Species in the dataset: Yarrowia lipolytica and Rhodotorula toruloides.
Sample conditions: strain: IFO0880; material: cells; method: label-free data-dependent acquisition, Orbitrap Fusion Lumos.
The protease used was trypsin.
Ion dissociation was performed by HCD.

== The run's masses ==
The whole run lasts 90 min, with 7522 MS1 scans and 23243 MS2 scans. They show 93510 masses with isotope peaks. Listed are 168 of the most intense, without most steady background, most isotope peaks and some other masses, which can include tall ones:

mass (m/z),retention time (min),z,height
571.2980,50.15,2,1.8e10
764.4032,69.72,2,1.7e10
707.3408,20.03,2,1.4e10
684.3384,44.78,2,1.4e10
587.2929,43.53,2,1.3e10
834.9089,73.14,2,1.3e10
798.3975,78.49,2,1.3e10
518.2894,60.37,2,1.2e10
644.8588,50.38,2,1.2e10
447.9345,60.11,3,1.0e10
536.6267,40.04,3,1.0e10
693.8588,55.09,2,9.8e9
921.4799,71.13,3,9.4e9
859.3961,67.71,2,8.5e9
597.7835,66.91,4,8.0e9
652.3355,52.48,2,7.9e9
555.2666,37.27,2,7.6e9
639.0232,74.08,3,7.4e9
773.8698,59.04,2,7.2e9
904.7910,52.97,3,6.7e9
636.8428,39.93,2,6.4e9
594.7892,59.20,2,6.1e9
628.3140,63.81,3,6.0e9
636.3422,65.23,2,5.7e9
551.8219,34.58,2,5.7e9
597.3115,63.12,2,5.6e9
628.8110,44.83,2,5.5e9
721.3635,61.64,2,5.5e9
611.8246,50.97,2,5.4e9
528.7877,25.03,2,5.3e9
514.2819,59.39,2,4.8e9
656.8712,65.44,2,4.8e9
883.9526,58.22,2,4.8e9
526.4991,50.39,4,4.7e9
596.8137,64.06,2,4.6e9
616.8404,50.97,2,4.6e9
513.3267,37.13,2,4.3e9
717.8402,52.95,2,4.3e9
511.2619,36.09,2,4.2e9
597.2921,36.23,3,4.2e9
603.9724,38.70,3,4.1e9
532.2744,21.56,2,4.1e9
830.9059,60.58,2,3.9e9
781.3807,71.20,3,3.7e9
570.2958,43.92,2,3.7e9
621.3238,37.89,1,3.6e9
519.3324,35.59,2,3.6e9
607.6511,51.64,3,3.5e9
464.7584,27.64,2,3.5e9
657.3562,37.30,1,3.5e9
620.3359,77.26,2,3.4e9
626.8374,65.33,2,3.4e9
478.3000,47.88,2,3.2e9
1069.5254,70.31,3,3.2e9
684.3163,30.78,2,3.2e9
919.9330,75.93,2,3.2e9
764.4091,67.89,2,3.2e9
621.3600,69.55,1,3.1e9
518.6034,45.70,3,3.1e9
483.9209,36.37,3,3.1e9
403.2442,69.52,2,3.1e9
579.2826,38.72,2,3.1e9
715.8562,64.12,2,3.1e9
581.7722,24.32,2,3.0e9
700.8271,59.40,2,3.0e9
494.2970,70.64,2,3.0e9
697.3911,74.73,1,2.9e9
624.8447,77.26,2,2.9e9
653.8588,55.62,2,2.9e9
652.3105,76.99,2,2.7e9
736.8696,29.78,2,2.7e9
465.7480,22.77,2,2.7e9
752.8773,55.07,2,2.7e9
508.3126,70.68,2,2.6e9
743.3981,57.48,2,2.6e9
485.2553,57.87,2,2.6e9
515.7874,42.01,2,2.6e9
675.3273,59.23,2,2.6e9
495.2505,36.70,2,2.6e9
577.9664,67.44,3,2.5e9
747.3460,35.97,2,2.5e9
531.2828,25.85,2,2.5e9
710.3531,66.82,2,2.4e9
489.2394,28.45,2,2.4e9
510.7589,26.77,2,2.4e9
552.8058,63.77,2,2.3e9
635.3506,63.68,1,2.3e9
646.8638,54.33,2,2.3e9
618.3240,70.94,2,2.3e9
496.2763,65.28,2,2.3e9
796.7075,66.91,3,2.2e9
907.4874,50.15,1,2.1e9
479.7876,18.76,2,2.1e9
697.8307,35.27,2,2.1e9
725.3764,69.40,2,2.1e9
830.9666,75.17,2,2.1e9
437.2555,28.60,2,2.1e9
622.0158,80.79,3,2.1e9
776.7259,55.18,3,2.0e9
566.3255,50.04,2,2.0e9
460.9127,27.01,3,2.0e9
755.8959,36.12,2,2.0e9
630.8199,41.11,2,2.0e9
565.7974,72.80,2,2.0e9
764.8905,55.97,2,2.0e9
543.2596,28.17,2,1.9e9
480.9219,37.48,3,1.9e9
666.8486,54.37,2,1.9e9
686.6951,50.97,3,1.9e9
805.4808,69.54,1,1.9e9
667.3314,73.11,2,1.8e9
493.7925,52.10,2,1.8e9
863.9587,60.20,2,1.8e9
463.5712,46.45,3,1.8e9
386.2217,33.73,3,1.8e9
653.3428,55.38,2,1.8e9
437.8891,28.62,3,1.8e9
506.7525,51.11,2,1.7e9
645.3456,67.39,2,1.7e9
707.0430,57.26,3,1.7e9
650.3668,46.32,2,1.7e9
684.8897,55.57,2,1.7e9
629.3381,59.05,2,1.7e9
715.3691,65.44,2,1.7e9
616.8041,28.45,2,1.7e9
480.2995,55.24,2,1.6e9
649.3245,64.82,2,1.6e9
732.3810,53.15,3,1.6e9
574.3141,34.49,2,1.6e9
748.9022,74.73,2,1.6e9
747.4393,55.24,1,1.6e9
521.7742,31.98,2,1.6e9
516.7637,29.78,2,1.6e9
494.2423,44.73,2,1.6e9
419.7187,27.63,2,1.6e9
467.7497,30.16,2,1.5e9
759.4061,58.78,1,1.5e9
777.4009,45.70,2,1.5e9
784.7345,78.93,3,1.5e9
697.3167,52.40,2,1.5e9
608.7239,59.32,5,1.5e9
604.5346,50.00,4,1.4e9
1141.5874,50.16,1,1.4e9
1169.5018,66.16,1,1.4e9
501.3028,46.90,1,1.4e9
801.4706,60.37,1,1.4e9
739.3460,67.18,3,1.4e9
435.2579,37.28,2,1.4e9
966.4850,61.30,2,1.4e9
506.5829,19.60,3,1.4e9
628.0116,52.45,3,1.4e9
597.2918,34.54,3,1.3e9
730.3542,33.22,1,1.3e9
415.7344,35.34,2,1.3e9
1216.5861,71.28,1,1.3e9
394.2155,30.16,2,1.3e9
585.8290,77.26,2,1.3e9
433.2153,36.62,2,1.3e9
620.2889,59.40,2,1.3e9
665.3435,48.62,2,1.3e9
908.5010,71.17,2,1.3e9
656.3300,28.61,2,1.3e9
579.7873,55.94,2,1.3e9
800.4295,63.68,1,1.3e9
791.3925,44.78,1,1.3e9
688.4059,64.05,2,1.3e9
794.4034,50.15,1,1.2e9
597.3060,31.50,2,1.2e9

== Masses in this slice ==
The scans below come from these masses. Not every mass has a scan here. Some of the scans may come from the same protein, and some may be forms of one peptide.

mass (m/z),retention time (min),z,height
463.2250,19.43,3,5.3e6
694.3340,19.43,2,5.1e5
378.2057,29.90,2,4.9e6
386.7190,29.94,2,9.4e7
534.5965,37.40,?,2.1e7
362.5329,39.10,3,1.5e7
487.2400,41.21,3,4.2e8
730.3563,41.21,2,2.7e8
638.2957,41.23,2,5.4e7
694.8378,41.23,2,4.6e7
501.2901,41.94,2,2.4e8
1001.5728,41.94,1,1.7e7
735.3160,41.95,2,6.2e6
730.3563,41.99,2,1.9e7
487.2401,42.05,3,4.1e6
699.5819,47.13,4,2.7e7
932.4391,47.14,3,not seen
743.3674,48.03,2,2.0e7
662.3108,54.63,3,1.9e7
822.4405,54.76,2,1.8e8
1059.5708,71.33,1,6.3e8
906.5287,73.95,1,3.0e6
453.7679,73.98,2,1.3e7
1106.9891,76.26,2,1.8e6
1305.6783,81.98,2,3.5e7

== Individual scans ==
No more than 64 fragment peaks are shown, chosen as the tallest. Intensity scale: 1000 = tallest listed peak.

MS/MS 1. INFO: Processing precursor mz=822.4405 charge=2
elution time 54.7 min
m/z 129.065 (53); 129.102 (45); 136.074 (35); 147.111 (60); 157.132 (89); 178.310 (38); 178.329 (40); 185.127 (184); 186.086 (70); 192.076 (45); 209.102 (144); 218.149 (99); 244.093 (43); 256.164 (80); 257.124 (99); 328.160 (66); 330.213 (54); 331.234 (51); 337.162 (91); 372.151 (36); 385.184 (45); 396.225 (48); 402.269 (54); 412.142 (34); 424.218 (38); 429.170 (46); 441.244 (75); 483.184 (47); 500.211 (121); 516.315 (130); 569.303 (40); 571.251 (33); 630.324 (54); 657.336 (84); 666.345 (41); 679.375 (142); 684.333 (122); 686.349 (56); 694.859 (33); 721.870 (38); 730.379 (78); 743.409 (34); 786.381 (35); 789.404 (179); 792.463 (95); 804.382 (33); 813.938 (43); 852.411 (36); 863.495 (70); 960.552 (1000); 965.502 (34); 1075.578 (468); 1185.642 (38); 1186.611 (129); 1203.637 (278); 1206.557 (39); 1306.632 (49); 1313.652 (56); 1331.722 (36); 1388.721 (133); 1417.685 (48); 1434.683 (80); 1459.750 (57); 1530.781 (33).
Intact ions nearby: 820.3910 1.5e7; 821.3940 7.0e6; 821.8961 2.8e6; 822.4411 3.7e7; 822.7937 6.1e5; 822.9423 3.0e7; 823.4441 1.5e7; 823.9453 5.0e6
Putative peptide: IAAGQQDPALYNALAK, 0.99
Source protein: Clathrin heavy chain (FGENESH: predicted gene_5.177, A0A0K3CHW1)
Interpreted peaks:
internal AG: 129.07
y_1-H2O: 129.10
Y immonium: 136.07
y_1: 147.11
a_2: 157.13
b_2: 185.13
internal GQ: 186.09
y_2: 218.15
internal QD: 244.09
b_3: 256.16
internal QQ: 257.12
internal AAGQ: 328.16
y_3: 331.23
internal QQD: 372.15
internal AGQQ: 385.18
y_4: 402.27
b_5-NH3: 424.22
internal GQQD: 429.17
b_5: 441.24
y_5: 516.32
b_6: 569.30
internal PALYNA: 630.32
y_12-H2O²⁺: 657.34
y_12²⁺: 666.35
y_6: 679.38
b_7: 684.33
y_13-NH3²⁺: 686.35
y_13²⁺: 694.86
y_14-NH3²⁺: 721.87
y_14²⁺: 730.38
y_7: 792.46
precursor-NH3²⁺: 813.94
b_9: 852.41
y_8: 863.50
y_9: 960.55
b_10: 965.50
y_10: 1075.58
y_11-H2O: 1185.64
y_11-NH3: 1186.61
y_11: 1203.64
b_13: 1313.65
y_13: 1388.72
y_14: 1459.75
y_15: 1530.78

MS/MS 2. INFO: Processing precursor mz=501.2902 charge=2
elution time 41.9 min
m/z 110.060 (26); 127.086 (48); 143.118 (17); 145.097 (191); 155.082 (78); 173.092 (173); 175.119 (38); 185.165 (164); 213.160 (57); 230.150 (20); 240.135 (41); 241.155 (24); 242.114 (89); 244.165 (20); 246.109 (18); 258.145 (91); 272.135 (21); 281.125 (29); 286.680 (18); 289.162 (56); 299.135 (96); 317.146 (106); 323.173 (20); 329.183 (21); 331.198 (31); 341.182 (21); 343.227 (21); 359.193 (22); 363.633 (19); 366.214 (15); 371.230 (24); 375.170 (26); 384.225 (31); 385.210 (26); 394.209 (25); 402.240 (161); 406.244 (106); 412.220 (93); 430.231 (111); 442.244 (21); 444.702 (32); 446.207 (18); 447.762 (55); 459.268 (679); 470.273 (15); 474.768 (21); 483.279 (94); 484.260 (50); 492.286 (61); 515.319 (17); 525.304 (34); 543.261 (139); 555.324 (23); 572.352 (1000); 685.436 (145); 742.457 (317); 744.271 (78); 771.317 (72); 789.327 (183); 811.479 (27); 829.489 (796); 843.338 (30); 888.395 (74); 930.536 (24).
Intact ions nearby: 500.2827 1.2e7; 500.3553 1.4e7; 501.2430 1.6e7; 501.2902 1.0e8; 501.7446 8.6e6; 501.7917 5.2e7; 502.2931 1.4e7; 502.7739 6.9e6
Putative peptide: ATSGIIGINR, 0.99
Source protein: Clathrin heavy chain (FGENESH: predicted gene_5.177, A0A0K3CHW1)
Interpreted peaks:
a_2: 145.10
b_2-H2O: 155.08
b_2: 173.09
y_1: 175.12
internal SGI-H2O: 240.14
b_3-H2O: 242.11
internal TSG: 246.11
internal SGI: 258.15
y_2-NH3: 272.14
y_5²⁺: 286.68
y_2: 289.16
b_4-H2O: 299.14
b_4: 317.15
internal TSGI: 359.19
internal SGII: 371.23
y_8-H2O²⁺: 406.24
b_5-H2O: 412.22
b_5: 430.23
y_4-NH3: 442.24
y_4: 459.27
precursor-H2O²⁺: 492.29
b_6-H2O: 525.30
y_5-NH3: 555.32
y_5: 572.35
y_6: 685.44
y_7: 742.46
y_8-H2O: 811.48
y_8: 829.49
y_9: 930.54

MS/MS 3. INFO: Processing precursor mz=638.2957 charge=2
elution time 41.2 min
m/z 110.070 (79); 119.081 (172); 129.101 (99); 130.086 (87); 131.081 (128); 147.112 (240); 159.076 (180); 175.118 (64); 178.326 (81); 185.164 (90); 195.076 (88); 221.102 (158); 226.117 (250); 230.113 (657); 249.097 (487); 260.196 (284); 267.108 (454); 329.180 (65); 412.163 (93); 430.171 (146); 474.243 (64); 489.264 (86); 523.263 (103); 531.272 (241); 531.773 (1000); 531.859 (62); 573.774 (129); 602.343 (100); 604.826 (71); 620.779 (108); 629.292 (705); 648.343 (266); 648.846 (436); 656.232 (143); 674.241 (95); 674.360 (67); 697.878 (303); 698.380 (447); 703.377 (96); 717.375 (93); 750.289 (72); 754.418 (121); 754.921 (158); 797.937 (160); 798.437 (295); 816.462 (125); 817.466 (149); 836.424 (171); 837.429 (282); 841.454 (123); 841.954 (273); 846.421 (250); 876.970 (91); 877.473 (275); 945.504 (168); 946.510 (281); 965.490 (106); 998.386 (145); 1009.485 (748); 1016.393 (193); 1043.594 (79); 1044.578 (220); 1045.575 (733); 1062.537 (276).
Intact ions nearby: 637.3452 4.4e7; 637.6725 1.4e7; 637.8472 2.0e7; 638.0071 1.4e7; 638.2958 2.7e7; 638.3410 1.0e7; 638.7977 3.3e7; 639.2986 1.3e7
Putative peptide: EHYEDINDIK, 0.99
Source protein: Clathrin heavy chain (FGENESH: predicted gene_5.177, A0A0K3CHW1)
Interpreted peaks:
H immonium: 110.07
y_1-H2O: 129.10
y_1-NH3: 130.09
y_1: 147.11
b_2-H2O: 249.10
y_2: 260.20
b_2: 267.11
b_3-H2O: 412.16
b_3: 430.17
y_4: 489.26
y_9²⁺: 573.77
y_5: 602.34
precursor-H2O²⁺: 629.29
b_5-H2O: 656.23
b_5: 674.24
y_6: 717.38
y_7: 846.42
b_8-H2O: 998.39
y_8: 1009.49
b_8: 1016.39

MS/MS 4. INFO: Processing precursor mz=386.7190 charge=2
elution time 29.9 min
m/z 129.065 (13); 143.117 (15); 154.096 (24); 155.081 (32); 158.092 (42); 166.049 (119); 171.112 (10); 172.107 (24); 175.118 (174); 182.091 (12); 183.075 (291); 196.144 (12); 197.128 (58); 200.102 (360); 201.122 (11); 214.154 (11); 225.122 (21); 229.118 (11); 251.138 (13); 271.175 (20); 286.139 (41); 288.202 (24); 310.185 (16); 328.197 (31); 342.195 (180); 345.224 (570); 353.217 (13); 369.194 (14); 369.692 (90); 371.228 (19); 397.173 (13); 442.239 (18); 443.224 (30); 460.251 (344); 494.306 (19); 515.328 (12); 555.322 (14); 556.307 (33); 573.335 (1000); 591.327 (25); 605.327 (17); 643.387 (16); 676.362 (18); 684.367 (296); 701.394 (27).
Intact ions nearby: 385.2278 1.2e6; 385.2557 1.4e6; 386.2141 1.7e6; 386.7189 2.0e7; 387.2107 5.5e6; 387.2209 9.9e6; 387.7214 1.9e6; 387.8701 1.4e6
Putative peptide: AQLDGLR, 0.85; or AQIDGLR, 0.10
I/L variants: identical fragment masses.
Source protein: Clathrin heavy chain (FGENESH: predicted gene_5.177, A0A0K3CHW1)
Interpreted peaks (best match):
internal GL-CO: 143.12
y_1-NH3: 158.09
internal GL: 171.11
a_2: 172.11
y_1: 175.12
b_2-H2O: 182.09
b_2-NH3: 183.08
b_2: 200.10
internal LD-CO: 201.12
internal LD: 229.12
y_2-NH3: 271.18
internal LDG: 286.14
y_2: 288.20
y_3-NH3: 328.20
y_6-H2O²⁺: 342.20
y_3: 345.22
y_4-H2O: 442.24
y_4-NH3: 443.22
y_4: 460.25
y_5-H2O: 555.32
y_5-NH3: 556.31
y_5: 573.34
y_6-NH3: 684.37
y_6: 701.39

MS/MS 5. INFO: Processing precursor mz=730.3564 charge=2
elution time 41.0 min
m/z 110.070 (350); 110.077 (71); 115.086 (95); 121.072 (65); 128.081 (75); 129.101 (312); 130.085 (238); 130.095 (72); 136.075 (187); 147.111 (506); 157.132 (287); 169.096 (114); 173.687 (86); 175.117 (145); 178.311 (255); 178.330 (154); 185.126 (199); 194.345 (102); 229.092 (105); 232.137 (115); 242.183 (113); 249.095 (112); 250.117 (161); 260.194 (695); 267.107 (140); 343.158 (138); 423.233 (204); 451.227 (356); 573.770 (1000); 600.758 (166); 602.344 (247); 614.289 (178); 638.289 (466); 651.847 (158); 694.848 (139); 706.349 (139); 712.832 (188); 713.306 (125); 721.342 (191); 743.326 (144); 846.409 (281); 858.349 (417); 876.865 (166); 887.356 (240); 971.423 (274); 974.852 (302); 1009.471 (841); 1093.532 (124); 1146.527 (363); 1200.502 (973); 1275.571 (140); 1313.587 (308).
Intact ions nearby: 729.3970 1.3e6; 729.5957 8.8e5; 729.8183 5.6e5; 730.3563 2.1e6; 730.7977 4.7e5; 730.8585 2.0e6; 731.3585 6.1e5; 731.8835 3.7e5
Compared with scan 3, the neutral mass is about 184.12 Da heavier. The two peak together, so the shorter may have broken off the longer in the ion source. Recurring here: that scan's y_1, y_2, y_5, y_7, y_8 and y_9²⁺. Shifted by that mass: that scan's b_2 to 451.23 (b_4 here), b_3 to 614.29 (b_5 here), b_5 to 858.35 (b_7 here), b_8 to 1200.50 (b_10 here).
Putative peptide: ALEHYEDINDIK, 0.99
Source protein: Clathrin heavy chain (FGENESH: predicted gene_5.177, A0A0K3CHW1)
Interpreted peaks:
H immonium: 110.07
y_1-H2O: 129.10
y_1-NH3: 130.09
Y immonium: 136.08
y_1: 147.11
a_2: 157.13
b_2: 185.13
y_2-H2O: 242.18
internal EH-H2O: 249.10
y_2: 260.19
internal EH: 267.11
internal DIN: 343.16
a_4: 423.23
b_4: 451.23
y_9²⁺: 573.77
b_10²⁺: 600.76
y_5: 602.34
b_5: 614.29
y_10²⁺: 638.29
precursor-H2O²⁺: 721.34
b_6: 743.33
y_7: 846.41
b_7: 858.35
y_8: 1009.47
y_9: 1146.53
b_10: 1200.50
y_10: 1275.57
b_11: 1313.59

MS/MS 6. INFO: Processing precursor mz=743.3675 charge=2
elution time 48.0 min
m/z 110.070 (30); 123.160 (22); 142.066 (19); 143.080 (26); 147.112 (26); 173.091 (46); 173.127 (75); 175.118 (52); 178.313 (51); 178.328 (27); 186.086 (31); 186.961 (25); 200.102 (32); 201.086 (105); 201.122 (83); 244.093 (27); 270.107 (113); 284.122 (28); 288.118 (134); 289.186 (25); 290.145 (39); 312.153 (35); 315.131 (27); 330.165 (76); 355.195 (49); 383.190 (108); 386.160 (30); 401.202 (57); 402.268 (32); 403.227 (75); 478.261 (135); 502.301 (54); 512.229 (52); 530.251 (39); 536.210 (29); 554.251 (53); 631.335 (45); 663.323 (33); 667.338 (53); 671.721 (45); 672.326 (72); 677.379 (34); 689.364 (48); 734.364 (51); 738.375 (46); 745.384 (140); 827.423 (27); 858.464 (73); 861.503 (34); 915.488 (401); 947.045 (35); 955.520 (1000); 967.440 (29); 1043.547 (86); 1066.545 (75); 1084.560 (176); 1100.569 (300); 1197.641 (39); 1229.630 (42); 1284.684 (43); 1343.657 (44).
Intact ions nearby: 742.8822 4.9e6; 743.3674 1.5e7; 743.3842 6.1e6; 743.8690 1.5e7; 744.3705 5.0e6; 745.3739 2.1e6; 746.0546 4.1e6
Putative peptide: AAGGEGQGLNEVLDR, 0.99
Source protein: Uncharacterized protein (FGENESH: predicted gene_2.684, A0A0K3C7G9)
Interpreted peaks:
b_2: 143.08
y_1: 175.12
internal AGG: 186.09
b_3: 200.10
internal GGE: 244.09
y_2: 290.15
internal EGQ: 315.13
b_5: 386.16
y_3: 403.23
y_4: 502.30
y_5: 631.34
y_13-H2O²⁺: 663.32
y_13²⁺: 672.33
precursor-H2O²⁺: 734.36
y_6: 745.38
y_7: 858.46
y_8: 915.49
y_9: 1043.55
y_10: 1100.57
y_11: 1229.63
y_13: 1343.66

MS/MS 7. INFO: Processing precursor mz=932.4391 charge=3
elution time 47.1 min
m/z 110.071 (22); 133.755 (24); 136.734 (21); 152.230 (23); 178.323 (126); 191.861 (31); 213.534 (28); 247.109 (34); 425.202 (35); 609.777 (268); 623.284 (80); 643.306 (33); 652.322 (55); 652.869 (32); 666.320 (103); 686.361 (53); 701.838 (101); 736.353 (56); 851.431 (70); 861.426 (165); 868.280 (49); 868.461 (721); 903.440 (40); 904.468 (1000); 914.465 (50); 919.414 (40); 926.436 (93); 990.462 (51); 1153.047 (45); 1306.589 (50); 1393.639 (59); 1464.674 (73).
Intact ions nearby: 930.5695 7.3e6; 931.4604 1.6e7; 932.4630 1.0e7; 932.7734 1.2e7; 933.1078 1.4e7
Putative peptide: RVQPDSPAHDDIASGSTAAEDALTDGAK, 0.90
Source protein: Pseudouridine synthase (AAT19DRAFT_12663, A0A2T0AGX4)
Interpreted peaks:
H immonium: 110.07
b_11²⁺: 609.78
b_12²⁺: 666.32
b_13²⁺: 701.84
b_14-H2O²⁺: 736.35
b_8: 851.43
precursor-H2O³⁺: 926.44
y_10: 990.46
b_23²⁺: 1153.05
y_14: 1306.59
y_15: 1393.64
y_16: 1464.67

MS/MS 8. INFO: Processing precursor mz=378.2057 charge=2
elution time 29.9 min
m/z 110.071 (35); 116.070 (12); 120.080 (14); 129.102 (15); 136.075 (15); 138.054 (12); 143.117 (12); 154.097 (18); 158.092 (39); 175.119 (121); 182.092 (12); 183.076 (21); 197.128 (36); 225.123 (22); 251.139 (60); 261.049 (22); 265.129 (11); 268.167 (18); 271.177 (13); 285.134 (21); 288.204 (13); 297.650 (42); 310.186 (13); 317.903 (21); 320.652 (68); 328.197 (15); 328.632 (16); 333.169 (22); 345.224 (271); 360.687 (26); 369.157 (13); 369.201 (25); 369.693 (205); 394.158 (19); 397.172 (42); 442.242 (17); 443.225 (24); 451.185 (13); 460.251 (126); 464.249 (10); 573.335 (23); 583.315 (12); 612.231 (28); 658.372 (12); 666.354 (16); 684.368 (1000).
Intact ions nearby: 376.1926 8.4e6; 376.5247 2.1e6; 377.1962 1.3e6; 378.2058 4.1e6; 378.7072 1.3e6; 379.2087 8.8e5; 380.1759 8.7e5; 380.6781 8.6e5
Compared with scan 4, the neutral mass is about 17.03 Da lighter. Recurring here: that scan's y_1, y_2, y_3, y_4 and y_5. Shifted by that mass: scan 4's b_2 to 183.08, y_6 to 684.37.
Putative peptide: AQ(-nh3)LDGLR, 0.75; or anything else, 0.25
Source protein: Clathrin heavy chain (FGENESH: predicted gene_5.177, A0A0K3CHW1), if the peptide is right
Interpreted peaks:
y_1-NH3: 158.09
y_1: 175.12
b_2: 183.08
internal Q(-nh3)L-CO: 197.13
internal Q(-nh3)L: 225.12
a_3: 268.17
y_2-NH3: 271.18
y_2: 288.20
y_3-NH3: 328.20
y_3: 345.22
precursor-H2O²⁺: 369.20
precursor-NH3²⁺: 369.69
b_4-NH3: 394.16
internal Q(-nh3)LDG: 397.17
y_4-H2O: 442.24
y_4-NH3: 443.23
b_5-NH3: 451.19
y_4: 460.25
y_5: 573.34
y_6-H2O: 666.35
y_6: 684.37

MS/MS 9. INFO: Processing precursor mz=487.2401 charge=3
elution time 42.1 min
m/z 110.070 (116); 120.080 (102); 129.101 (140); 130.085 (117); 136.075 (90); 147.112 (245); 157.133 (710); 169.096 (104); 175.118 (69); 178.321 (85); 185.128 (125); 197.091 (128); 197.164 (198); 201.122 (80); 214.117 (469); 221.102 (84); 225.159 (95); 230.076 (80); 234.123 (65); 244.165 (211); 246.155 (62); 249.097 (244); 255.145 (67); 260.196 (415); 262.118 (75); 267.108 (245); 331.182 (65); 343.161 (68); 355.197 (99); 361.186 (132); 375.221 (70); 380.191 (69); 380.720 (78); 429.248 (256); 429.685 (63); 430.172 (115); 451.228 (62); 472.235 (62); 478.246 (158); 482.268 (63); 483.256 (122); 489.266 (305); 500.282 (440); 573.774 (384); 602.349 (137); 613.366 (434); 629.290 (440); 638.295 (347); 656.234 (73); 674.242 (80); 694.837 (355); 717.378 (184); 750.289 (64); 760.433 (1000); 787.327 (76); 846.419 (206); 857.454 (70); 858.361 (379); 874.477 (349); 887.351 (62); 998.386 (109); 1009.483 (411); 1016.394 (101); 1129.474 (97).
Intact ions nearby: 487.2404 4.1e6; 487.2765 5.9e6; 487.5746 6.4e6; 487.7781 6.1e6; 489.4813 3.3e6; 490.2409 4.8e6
Same neutral mass as scan 5, in a different charge state. Shared peaks include that scan's b_7, y_1, y_2, y_5, y_7, y_8, y_9²⁺ and y_10²⁺.
Putative peptide: ALEHYEDINDIK, 0.99
Source protein: Clathrin heavy chain (FGENESH: predicted gene_5.177, A0A0K3CHW1)
Interpreted peaks:
H immonium: 110.07
y_1-H2O: 129.10
y_1-NH3: 130.09
Y immonium: 136.08
y_1: 147.11
a_2: 157.13
b_2: 185.13
internal ND: 230.08
internal EH-H2O: 249.10
y_2: 260.20
internal EH: 267.11
internal DIN: 343.16
y_3: 375.22
internal LEH: 380.19
b_7²⁺: 429.69
internal EHY: 430.17
b_4: 451.23
y_4-NH3: 472.24
y_4: 489.27
y_9²⁺: 573.77
y_5: 602.35
y_10-H2O²⁺: 629.29
y_10²⁺: 638.30
y_11²⁺: 694.84
y_6: 717.38
y_7: 846.42
b_7: 858.36
y_8: 1009.48

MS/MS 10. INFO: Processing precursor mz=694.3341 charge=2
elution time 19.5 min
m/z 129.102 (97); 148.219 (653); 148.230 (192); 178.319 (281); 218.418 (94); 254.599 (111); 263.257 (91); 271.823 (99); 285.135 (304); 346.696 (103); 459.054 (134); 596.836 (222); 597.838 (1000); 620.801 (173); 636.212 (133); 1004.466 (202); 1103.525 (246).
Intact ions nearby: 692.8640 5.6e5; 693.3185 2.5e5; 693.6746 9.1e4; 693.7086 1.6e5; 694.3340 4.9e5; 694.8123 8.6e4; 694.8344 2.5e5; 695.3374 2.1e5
Putative peptide: FHVDAEREEQK, 0.90
Source protein: BY PROTMAP: gi|472585019|gb|EMS22585.1| ATP-dependent helicase STH1/SNF2 [Rhodosporidium toruloides NP11] gi|647403338|emb|CDR49466.1| RHTO0S27e00276g1_1 [Rhodosporidium toruloides] (FGENESH: predicted gene_6.23, A0A0K3CFD9)
Interpreted peaks:
y_1-H2O: 129.10
b_2: 285.14
y_10²⁺: 620.80
y_8: 1004.47
y_9: 1103.53

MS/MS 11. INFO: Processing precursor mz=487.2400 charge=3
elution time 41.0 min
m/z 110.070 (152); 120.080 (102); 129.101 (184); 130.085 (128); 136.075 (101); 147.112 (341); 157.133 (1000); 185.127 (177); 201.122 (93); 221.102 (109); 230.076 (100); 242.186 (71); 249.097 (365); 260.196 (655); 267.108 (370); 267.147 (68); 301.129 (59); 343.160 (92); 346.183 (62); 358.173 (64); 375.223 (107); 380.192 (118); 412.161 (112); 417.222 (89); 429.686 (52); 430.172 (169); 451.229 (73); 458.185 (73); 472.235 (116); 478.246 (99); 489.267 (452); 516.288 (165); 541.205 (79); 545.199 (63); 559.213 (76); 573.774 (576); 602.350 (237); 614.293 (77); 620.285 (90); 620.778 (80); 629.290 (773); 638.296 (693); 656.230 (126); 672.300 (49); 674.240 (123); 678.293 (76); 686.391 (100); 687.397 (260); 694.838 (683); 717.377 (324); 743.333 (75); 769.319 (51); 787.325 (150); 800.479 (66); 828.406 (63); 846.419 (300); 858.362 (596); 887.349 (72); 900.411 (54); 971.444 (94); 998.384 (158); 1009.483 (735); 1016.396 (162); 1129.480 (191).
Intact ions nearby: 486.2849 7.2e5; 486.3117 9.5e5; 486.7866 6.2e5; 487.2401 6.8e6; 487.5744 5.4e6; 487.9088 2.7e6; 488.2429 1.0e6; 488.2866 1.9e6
The same neutral mass as scan 5, at another charge and at about the same time. Shared peaks include that scan's b_7, y_1, y_2, y_5, y_7, y_8, y_9²⁺ and y_10²⁺.
Putative peptide: ALEHYEDINDIK, 0.99
Source protein: Clathrin heavy chain (FGENESH: predicted gene_5.177, A0A0K3CHW1)
Interpreted peaks:
H immonium: 110.07
y_1-H2O: 129.10
y_1-NH3: 130.09
Y immonium: 136.08
y_1: 147.11
a_2: 157.13
b_2: 185.13
internal ND: 230.08
y_2-H2O: 242.19
internal EH-H2O: 249.10
y_2: 260.20
internal EH: 267.11
internal HY: 301.13
internal DIN: 343.16
y_3: 375.22
internal LEH: 380.19
internal EHY-H2O: 412.16
b_7²⁺: 429.69
internal EHY: 430.17
b_4: 451.23
internal DIND: 458.19
y_4-NH3: 472.24
y_4: 489.27
internal HYED: 545.20
internal EHYE: 559.21
y_9²⁺: 573.77
y_5: 602.35
b_5: 614.29
y_10-H2O²⁺: 629.29
y_10²⁺: 638.30
y_11²⁺: 694.84
y_6: 717.38
b_6: 743.33
y_7-H2O: 828.41
y_7: 846.42
b_7: 858.36
b_8: 971.44
y_8: 1009.48

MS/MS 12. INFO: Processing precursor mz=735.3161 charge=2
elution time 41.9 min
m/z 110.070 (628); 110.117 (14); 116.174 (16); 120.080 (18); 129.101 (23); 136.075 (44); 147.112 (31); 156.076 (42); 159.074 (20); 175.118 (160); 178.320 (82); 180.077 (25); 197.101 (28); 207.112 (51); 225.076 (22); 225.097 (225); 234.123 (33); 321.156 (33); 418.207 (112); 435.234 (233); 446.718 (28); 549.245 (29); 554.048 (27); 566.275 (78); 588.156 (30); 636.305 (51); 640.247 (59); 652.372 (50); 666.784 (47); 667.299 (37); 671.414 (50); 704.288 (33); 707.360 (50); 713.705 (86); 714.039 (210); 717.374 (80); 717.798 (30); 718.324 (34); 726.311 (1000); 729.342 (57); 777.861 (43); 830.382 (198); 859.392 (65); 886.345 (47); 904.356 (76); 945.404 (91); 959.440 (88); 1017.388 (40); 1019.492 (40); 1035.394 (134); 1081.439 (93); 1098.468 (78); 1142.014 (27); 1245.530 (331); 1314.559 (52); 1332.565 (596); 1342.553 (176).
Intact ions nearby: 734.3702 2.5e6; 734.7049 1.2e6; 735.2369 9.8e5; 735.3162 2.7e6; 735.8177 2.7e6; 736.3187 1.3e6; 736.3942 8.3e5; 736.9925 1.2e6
Putative peptide: HSFH(ox)DTYMPYR, 0.99
Source protein: Clathrin heavy chain (FGENESH: predicted gene_5.177, A0A0K3CHW1)
Interpreted peaks:
H immonium: 110.07
F immonium: 120.08
Y immonium: 136.08
y_1: 175.12
a_2: 197.10
b_2: 225.10
y_2-NH3: 321.16
y_3-NH3: 418.21
y_3: 435.23
y_4-NH3: 549.25
y_4: 566.28
b_5: 640.25
y_10²⁺: 666.78
precursor-H2O²⁺: 726.31
y_5: 729.34
y_6: 830.38
b_7-H2O: 886.35
b_7: 904.36
y_7: 945.40
b_8-H2O: 1017.39
b_8: 1035.39
y_8-NH3: 1081.44
y_8: 1098.47
y_9: 1245.53
y_10-H2O: 1314.56
y_10: 1332.57

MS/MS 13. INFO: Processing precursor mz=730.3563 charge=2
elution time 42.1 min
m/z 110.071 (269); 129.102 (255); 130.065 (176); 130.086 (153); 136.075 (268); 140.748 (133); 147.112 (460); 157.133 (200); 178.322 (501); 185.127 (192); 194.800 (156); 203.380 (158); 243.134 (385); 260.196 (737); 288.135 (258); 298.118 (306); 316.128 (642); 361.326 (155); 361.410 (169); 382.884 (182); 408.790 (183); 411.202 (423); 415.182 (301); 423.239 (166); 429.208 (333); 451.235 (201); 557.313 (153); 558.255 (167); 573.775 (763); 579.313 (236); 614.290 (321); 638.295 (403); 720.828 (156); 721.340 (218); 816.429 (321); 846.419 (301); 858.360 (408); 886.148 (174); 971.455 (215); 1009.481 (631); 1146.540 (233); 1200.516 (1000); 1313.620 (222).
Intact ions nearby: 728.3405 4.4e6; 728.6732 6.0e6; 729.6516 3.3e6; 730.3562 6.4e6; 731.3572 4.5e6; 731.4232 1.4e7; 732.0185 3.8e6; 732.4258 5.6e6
Same neutral mass as scan 11, at another charge. The peaks in common include scan 11's b_7, b_8, y_1, y_2, y_7, y_8, y_9²⁺ and y_10²⁺.
Putative peptide: ALEHYEDINDIK, 0.99
Source protein: Clathrin heavy chain (FGENESH: predicted gene_5.177, A0A0K3CHW1)
Interpreted peaks:
H immonium: 110.07
y_1-H2O: 129.10
y_1-NH3: 130.09
Y immonium: 136.08
y_1: 147.11
a_2: 157.13
b_2: 185.13
internal LE: 243.13
y_2: 260.20
y_9²⁺: 573.78
b_5: 614.29
y_10²⁺: 638.30
y_7: 846.42
b_7: 858.36
b_8: 971.46
y_8: 1009.48
y_9: 1146.54
b_10: 1200.52

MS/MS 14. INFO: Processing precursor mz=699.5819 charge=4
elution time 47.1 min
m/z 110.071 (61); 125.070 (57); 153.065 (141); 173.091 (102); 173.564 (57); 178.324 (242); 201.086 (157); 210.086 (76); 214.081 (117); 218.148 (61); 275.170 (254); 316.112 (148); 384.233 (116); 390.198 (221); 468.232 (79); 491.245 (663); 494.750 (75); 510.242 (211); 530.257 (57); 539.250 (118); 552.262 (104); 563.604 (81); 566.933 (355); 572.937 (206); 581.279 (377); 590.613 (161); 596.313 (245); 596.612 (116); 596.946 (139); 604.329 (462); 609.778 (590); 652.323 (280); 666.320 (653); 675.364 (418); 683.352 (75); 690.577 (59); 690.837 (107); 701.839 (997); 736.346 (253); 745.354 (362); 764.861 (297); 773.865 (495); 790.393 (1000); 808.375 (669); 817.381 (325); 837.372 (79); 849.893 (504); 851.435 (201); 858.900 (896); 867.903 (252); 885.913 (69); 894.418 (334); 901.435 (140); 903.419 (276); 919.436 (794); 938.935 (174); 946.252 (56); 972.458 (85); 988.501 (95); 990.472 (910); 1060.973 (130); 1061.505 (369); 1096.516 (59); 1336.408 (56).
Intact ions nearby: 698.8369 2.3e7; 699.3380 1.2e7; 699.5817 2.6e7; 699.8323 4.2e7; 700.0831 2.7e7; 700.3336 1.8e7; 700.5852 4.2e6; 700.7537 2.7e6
The same neutral mass as scan 7, in a different charge state and at about the same time. The peaks in common include that scan's b_8, b_11²⁺, b_12²⁺, b_13²⁺ and y_10.
Putative peptide: RVQPDSPAHDDIASGSTAAEDALTDGAK, 0.99
Source protein: Pseudouridine synthase (AAT19DRAFT_12663, A0A2T0AGX4)
Interpreted peaks:
H immonium: 110.07
internal TA: 173.09
internal AE: 201.09
y_2: 218.15
y_3: 275.17
internal AED: 316.11
b_3: 384.23
y_4: 390.20
b_13³⁺: 468.23
y_5: 491.25
b_9²⁺: 494.75
b_10²⁺: 552.26
b_5: 596.31
y_6: 604.33
b_11²⁺: 609.78
b_12²⁺: 666.32
y_7: 675.36
b_6: 683.35
b_13²⁺: 701.84
b_14-H2O²⁺: 736.35
b_14²⁺: 745.35
b_15-H2O²⁺: 764.86
b_15²⁺: 773.87
y_8: 790.39
b_16-H2O²⁺: 808.38
b_16²⁺: 817.38
b_8: 851.44
b_17-H2O²⁺: 858.90
b_17²⁺: 867.90
b_18-H2O²⁺: 894.42
y_9-H2O: 901.44
b_18²⁺: 903.42
y_9: 919.44
b_19²⁺: 938.94
y_10-H2O: 972.46
b_9: 988.50
y_10: 990.47
b_21²⁺: 1060.97
y_11: 1061.51

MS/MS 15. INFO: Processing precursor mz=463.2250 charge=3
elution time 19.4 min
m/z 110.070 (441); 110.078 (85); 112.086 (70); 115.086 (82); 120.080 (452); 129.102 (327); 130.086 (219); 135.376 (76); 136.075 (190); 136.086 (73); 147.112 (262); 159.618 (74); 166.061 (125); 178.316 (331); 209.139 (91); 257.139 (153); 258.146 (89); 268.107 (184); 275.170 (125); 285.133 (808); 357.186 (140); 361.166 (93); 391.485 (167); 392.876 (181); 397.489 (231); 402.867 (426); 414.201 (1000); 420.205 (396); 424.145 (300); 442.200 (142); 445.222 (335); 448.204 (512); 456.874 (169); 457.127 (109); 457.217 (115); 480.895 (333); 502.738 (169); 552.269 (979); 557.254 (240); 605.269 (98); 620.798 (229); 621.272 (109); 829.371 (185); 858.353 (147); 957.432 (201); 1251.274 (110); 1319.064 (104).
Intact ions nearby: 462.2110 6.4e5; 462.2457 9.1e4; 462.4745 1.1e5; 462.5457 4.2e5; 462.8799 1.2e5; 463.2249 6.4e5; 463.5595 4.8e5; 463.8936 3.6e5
Putative peptide: FHVDAEREEQK, 0.98
Source protein: BY PROTMAP: gi|472585019|gb|EMS22585.1| ATP-dependent helicase STH1/SNF2 [Rhodosporidium toruloides NP11] gi|647403338|emb|CDR49466.1| RHTO0S27e00276g1_1 [Rhodosporidium toruloides] (FGENESH: predicted gene_6.23, A0A0K3CFD9)
Interpreted peaks:
H immonium: 110.07
R-NH3 immonium: 112.09
F immonium: 120.08
y_1-H2O: 129.10
y_1-NH3: 130.09
y_1: 147.11
a_2: 257.14
y_2-NH3: 258.15
y_2: 275.17
b_2: 285.13
internal AER: 357.19
y_10³⁺: 414.20
y_7²⁺: 445.22
precursor-H2O³⁺: 457.22
y_8²⁺: 502.74
y_9²⁺: 552.27
b_9²⁺: 557.25
y_10²⁺: 620.80
b_10²⁺: 621.27

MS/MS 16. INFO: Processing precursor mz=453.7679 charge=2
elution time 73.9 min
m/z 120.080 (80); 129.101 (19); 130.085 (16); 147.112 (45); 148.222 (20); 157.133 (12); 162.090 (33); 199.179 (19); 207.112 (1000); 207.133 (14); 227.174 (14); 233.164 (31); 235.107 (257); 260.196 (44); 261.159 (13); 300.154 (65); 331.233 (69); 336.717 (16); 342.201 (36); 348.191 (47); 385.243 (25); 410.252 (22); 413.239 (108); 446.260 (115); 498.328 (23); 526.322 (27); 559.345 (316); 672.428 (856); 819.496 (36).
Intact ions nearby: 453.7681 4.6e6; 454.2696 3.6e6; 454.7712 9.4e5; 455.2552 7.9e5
Putative peptide: SFLLDALK, 0.99
Source protein: Clathrin heavy chain (FGENESH: predicted gene_5.177, A0A0K3CHW1)
Interpreted peaks:
F immonium: 120.08
y_1-H2O: 129.10
y_1-NH3: 130.09
y_1: 147.11
internal LL-CO: 199.18
a_2: 207.11
internal LL: 227.17
internal FL-CO: 233.16
b_2: 235.11
y_2: 260.20
internal FL: 261.16
internal LDA: 300.15
y_3: 331.23
y_6²⁺: 336.72
internal LLD: 342.20
b_3: 348.19
y_7²⁺: 410.25
internal LLDA: 413.24
y_4: 446.26
y_5: 559.35
y_6: 672.43
y_7: 819.50

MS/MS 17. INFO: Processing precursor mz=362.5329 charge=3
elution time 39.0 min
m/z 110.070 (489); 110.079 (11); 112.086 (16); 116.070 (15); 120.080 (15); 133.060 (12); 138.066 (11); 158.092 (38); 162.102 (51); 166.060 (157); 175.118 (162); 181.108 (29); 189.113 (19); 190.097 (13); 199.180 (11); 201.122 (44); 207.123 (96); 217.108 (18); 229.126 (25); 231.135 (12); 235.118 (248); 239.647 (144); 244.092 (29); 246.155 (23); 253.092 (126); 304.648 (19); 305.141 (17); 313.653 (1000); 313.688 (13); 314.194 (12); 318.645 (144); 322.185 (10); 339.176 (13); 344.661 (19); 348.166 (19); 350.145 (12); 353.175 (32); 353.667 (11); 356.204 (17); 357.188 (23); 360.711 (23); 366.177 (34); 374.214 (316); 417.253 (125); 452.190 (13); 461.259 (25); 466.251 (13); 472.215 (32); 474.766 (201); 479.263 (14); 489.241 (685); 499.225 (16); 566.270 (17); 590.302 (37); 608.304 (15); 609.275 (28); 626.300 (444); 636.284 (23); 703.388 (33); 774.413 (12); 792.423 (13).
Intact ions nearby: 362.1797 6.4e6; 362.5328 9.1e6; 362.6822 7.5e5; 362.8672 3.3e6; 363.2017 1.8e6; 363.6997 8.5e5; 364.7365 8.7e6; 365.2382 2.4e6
Putative peptide: HDLLEFRR, 0.99
Source protein: Clathrin heavy chain (FGENESH: predicted gene_5.177, A0A0K3CHW1)
Interpreted peaks:
H immonium: 110.07
R-NH3 immonium: 112.09
F immonium: 120.08
y_1-NH3: 158.09
y_1: 175.12
y_3-NH3²⁺: 231.14
y_3²⁺: 239.65
b_2: 253.09
y_2-NH3: 314.19
b_3-H2O: 348.17
y_5²⁺: 360.71
b_3: 366.18
y_6²⁺: 417.25
y_7-NH3²⁺: 466.25
y_7²⁺: 474.77
b_4: 479.26
b_5: 608.30
y_5-NH3: 703.39

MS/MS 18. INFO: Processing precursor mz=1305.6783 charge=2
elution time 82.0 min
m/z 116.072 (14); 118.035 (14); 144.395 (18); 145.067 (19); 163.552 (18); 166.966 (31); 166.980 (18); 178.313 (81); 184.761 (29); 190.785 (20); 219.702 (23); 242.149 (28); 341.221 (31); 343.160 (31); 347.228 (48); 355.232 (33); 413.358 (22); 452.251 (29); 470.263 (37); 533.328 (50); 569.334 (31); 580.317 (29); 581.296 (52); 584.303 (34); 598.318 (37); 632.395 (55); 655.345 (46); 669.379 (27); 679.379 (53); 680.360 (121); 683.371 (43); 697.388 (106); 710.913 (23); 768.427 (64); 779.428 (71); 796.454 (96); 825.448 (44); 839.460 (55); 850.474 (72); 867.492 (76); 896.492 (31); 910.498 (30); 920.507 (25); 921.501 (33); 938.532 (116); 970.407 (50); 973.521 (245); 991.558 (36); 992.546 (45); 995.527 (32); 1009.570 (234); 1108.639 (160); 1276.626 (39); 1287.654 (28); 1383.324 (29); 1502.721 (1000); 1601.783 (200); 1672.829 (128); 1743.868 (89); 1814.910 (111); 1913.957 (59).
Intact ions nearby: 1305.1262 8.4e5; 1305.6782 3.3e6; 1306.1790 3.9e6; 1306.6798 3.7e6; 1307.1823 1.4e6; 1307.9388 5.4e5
Putative peptide: QLIDQVVAAAVPESTDPEDVSVTVK, 0.99
Source protein: Clathrin heavy chain (FGENESH: predicted gene_5.177, A0A0K3CHW1)
Interpreted peaks:
b_2: 242.15
internal VVAA: 341.22
internal DQV: 343.16
y_3: 347.23
b_3: 355.23
b_4-H2O: 452.25
b_4: 470.26
y_5: 533.33
b_5-H2O: 580.32
b_5-NH3: 581.30
b_5: 598.32
y_6: 632.40
b_6-H2O: 679.38
b_6-NH3: 680.36
b_6: 697.39
b_7-NH3: 779.43
b_7: 796.45
b_8-NH3: 850.47
b_8: 867.49
b_9-H2O: 920.51
b_9-NH3: 921.50
b_9: 938.53
y_9: 973.52
b_10-H2O: 991.56
b_10-NH3: 992.55
b_10: 1009.57
b_11: 1108.64
y_12: 1276.63
y_14: 1502.72
y_15: 1601.78
y_16: 1672.83
y_17: 1743.87
y_18: 1814.91
y_19: 1913.96

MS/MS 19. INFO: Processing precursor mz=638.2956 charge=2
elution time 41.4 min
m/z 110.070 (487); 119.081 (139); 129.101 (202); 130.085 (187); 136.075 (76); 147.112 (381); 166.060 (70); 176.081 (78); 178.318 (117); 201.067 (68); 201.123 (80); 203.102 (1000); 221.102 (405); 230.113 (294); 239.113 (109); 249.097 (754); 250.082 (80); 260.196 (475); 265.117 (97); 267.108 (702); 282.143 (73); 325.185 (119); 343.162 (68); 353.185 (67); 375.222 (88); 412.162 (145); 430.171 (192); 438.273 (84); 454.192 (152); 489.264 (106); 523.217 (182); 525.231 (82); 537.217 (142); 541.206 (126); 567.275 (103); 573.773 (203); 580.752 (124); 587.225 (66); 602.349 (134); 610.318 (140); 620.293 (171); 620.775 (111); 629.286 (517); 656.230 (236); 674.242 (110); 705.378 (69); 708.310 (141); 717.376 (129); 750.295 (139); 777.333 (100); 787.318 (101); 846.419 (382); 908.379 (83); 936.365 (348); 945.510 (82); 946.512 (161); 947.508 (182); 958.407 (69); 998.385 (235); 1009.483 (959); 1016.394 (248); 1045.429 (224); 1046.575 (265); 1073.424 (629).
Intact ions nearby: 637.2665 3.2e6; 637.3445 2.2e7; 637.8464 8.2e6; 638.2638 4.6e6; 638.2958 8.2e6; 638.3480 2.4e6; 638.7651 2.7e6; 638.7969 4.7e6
Same precursor as scan 3 and at about the same time. Shared peaks include scan 3's y_1, y_2, y_4, y_5, y_6, y_7, y_8 and y_9²⁺.
Putative peptide: EHYEDINDIK, 0.99
Source protein: Clathrin heavy chain (FGENESH: predicted gene_5.177, A0A0K3CHW1)
Interpreted peaks:
H immonium: 110.07
y_1-H2O: 129.10
y_1-NH3: 130.09
Y immonium: 136.08
y_1: 147.11
a_2: 239.11
b_2-H2O: 249.10
y_2: 260.20
b_2: 267.11
internal DIN: 343.16
y_3: 375.22
b_3-H2O: 412.16
b_3: 430.17
y_4: 489.26
b_4-H2O: 541.21
y_9²⁺: 573.77
y_5: 602.35
precursor-H2O²⁺: 629.29
b_5-H2O: 656.23
b_5: 674.24
y_6: 717.38
b_6: 787.32
y_7: 846.42
b_8-H2O: 998.39
y_8: 1009.48
b_8: 1016.39

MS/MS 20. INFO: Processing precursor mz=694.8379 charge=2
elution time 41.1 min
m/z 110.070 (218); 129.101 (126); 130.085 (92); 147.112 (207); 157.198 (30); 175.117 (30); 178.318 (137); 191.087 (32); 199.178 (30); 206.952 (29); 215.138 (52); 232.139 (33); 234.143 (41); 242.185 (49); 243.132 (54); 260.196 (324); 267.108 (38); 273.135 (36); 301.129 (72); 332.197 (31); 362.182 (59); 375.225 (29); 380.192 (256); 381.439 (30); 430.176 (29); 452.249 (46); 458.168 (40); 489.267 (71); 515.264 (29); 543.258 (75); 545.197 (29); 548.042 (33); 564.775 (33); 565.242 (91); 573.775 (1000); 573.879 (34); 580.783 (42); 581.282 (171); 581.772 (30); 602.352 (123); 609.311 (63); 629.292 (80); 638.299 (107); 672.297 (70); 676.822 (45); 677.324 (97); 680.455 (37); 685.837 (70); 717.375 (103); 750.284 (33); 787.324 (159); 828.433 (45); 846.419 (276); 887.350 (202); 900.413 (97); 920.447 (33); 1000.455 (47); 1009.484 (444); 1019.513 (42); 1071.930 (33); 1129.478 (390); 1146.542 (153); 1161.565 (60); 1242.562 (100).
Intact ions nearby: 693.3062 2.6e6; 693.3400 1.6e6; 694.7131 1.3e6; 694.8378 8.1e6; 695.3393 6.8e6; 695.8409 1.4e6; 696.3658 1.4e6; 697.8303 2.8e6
Relative to scan 13, the neutral mass is about 71.04 Da lighter. Shared peaks include that scan's y_1, y_2, y_7, y_8, y_9, y_9²⁺ and y_10²⁺. Moved by the same mass: that scan's b_5 to 543.26 (b_4 here), b_7 to 787.32 (b_6 here), b_8 to 900.41 (b_7 here), b_10 to 1129.48 (b_9 here).
Putative peptide: LEHYEDINDIK, 0.99
Source protein: Clathrin heavy chain (FGENESH: predicted gene_5.177, A0A0K3CHW1)
Interpreted peaks:
H immonium: 110.07
y_1-H2O: 129.10
y_1-NH3: 130.09
y_1: 147.11
a_2: 215.14
y_2-H2O: 242.19
b_2: 243.13
y_2: 260.20
internal EH: 267.11
internal HY-CO: 273.14
internal HY: 301.13
b_3-H2O: 362.18
y_3: 375.23
b_3: 380.19
y_4: 489.27
a_4: 515.26
b_4: 543.26
internal HYED: 545.20
y_9-H2O²⁺: 564.78
b_9²⁺: 565.24
y_9²⁺: 573.78
y_5: 602.35
y_10-H2O²⁺: 629.29
y_10²⁺: 638.30
b_5: 672.30
precursor-H2O²⁺: 685.84
y_6: 717.38
b_6: 787.32
y_7: 846.42
b_7: 900.41
y_8: 1009.48
b_9: 1129.48
y_9: 1146.54
b_10: 1242.56

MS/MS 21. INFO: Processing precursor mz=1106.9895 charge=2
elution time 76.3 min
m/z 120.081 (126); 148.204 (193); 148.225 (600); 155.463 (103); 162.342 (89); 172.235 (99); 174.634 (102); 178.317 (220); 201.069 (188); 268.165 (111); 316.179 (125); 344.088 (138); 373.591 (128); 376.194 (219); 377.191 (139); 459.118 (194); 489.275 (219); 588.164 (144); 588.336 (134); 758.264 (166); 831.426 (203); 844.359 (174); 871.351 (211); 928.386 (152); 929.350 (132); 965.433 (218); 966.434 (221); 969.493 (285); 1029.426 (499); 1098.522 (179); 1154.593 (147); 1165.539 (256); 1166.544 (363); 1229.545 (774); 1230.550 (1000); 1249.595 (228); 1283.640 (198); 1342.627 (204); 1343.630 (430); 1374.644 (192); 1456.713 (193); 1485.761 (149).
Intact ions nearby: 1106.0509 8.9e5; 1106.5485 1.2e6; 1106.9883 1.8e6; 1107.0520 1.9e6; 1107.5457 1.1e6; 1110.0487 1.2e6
Putative peptide: GLC(nem)DDELISITNDNQM(ox)YK, 0.90
Source protein: Clathrin heavy chain (FGENESH: predicted gene_5.177, A0A0K3CHW1)
Interpreted peaks:
internal C(nem)DD: 459.12
b_6: 758.26
b_7: 871.35
y_7: 928.39
y_8-CH4SO: 965.43
b_8-H2O: 966.43
y_8: 1029.43
y_10-CH4SO: 1165.54
b_10-H2O: 1166.54
y_10: 1229.55
y_10 M+1: 1230.55
y_11: 1342.63

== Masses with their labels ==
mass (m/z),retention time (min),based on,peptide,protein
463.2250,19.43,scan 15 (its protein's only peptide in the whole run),FHVDAEREEQK,BY PROTMAP: gi|472585019|gb|EMS22585.1| ATP-dependent helicase STH1/SNF2 [Rhodosporidium toruloides NP11] gi|647403338|emb|CDR49466.1| RHTO0S27e00276g1_1 [Rhodosporidium toruloides] (A0A0K3CFD9) (rests on one peptide)
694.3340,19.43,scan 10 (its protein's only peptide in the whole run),FHVDAEREEQK,BY PROTMAP: gi|472585019|gb|EMS22585.1| ATP-dependent helicase STH1/SNF2 [Rhodosporidium toruloides NP11] gi|647403338|emb|CDR49466.1| RHTO0S27e00276g1_1 [Rhodosporidium toruloides] (A0A0K3CFD9) (rests on one peptide)
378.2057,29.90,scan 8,AQ(-nh3)LDGLR (uncertain),"Clathrin heavy chain (A0A0K3CHW1), if the peptide is right"
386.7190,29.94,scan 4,AQLDGLR,Clathrin heavy chain (A0A0K3CHW1)
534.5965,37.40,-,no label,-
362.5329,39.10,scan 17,HDLLEFRR,Clathrin heavy chain (A0A0K3CHW1)
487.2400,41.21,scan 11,ALEHYEDINDIK,Clathrin heavy chain (A0A0K3CHW1)
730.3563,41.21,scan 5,ALEHYEDINDIK,Clathrin heavy chain (A0A0K3CHW1)
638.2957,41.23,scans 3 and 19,EHYEDINDIK,Clathrin heavy chain (A0A0K3CHW1)
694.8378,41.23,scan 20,LEHYEDINDIK,Clathrin heavy chain (A0A0K3CHW1)
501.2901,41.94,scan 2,ATSGIIGINR,Clathrin heavy chain (A0A0K3CHW1)
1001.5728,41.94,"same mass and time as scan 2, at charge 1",ATSGIIGINR,Clathrin heavy chain (A0A0K3CHW1)
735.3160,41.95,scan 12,HSFH(ox)DTYMPYR,Clathrin heavy chain (A0A0K3CHW1)
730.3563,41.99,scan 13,ALEHYEDINDIK,Clathrin heavy chain (A0A0K3CHW1)
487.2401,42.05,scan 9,ALEHYEDINDIK,Clathrin heavy chain (A0A0K3CHW1)
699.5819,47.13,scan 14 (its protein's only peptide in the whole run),RVQPDSPAHDDIASGSTAAEDALTDGAK,Pseudouridine synthase (A0A2T0AGX4) (rests on one peptide)
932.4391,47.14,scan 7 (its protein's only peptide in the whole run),RVQPDSPAHDDIASGSTAAEDALTDGAK,Pseudouridine synthase (A0A2T0AGX4) (rests on one peptide)
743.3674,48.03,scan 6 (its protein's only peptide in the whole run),AAGGEGQGLNEVLDR,Uncharacterized protein (A0A0K3C7G9) (rests on one peptide)
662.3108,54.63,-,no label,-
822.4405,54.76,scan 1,IAAGQQDPALYNALAK,Clathrin heavy chain (A0A0K3CHW1)
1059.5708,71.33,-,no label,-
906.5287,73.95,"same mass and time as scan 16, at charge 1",SFLLDALK,Clathrin heavy chain (A0A0K3CHW1)
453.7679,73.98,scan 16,SFLLDALK,Clathrin heavy chain (A0A0K3CHW1)
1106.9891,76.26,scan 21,GLC(nem)DDELISITNDNQM(ox)YK,Clathrin heavy chain (A0A0K3CHW1)
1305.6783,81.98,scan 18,QLIDQVVAAAVPESTDPEDVSVTVK,Clathrin heavy chain (A0A0K3CHW1)

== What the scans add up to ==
- Scans 1, 2, 3, 4, 5, 9, 11, 12, 13, 16, 17, 18, 19, 20 and 21: 11 peptides of Clathrin heavy chain (FGENESH: predicted gene_5.177, A0A0K3CHW1). These scans cover residues 323-332, 577-584, 639-650, 879-894, 937-954, 982-1006, 1127-1133, 1515-1522 and 1602-1612 of its 1662 residues. Scan 8 may belong here too.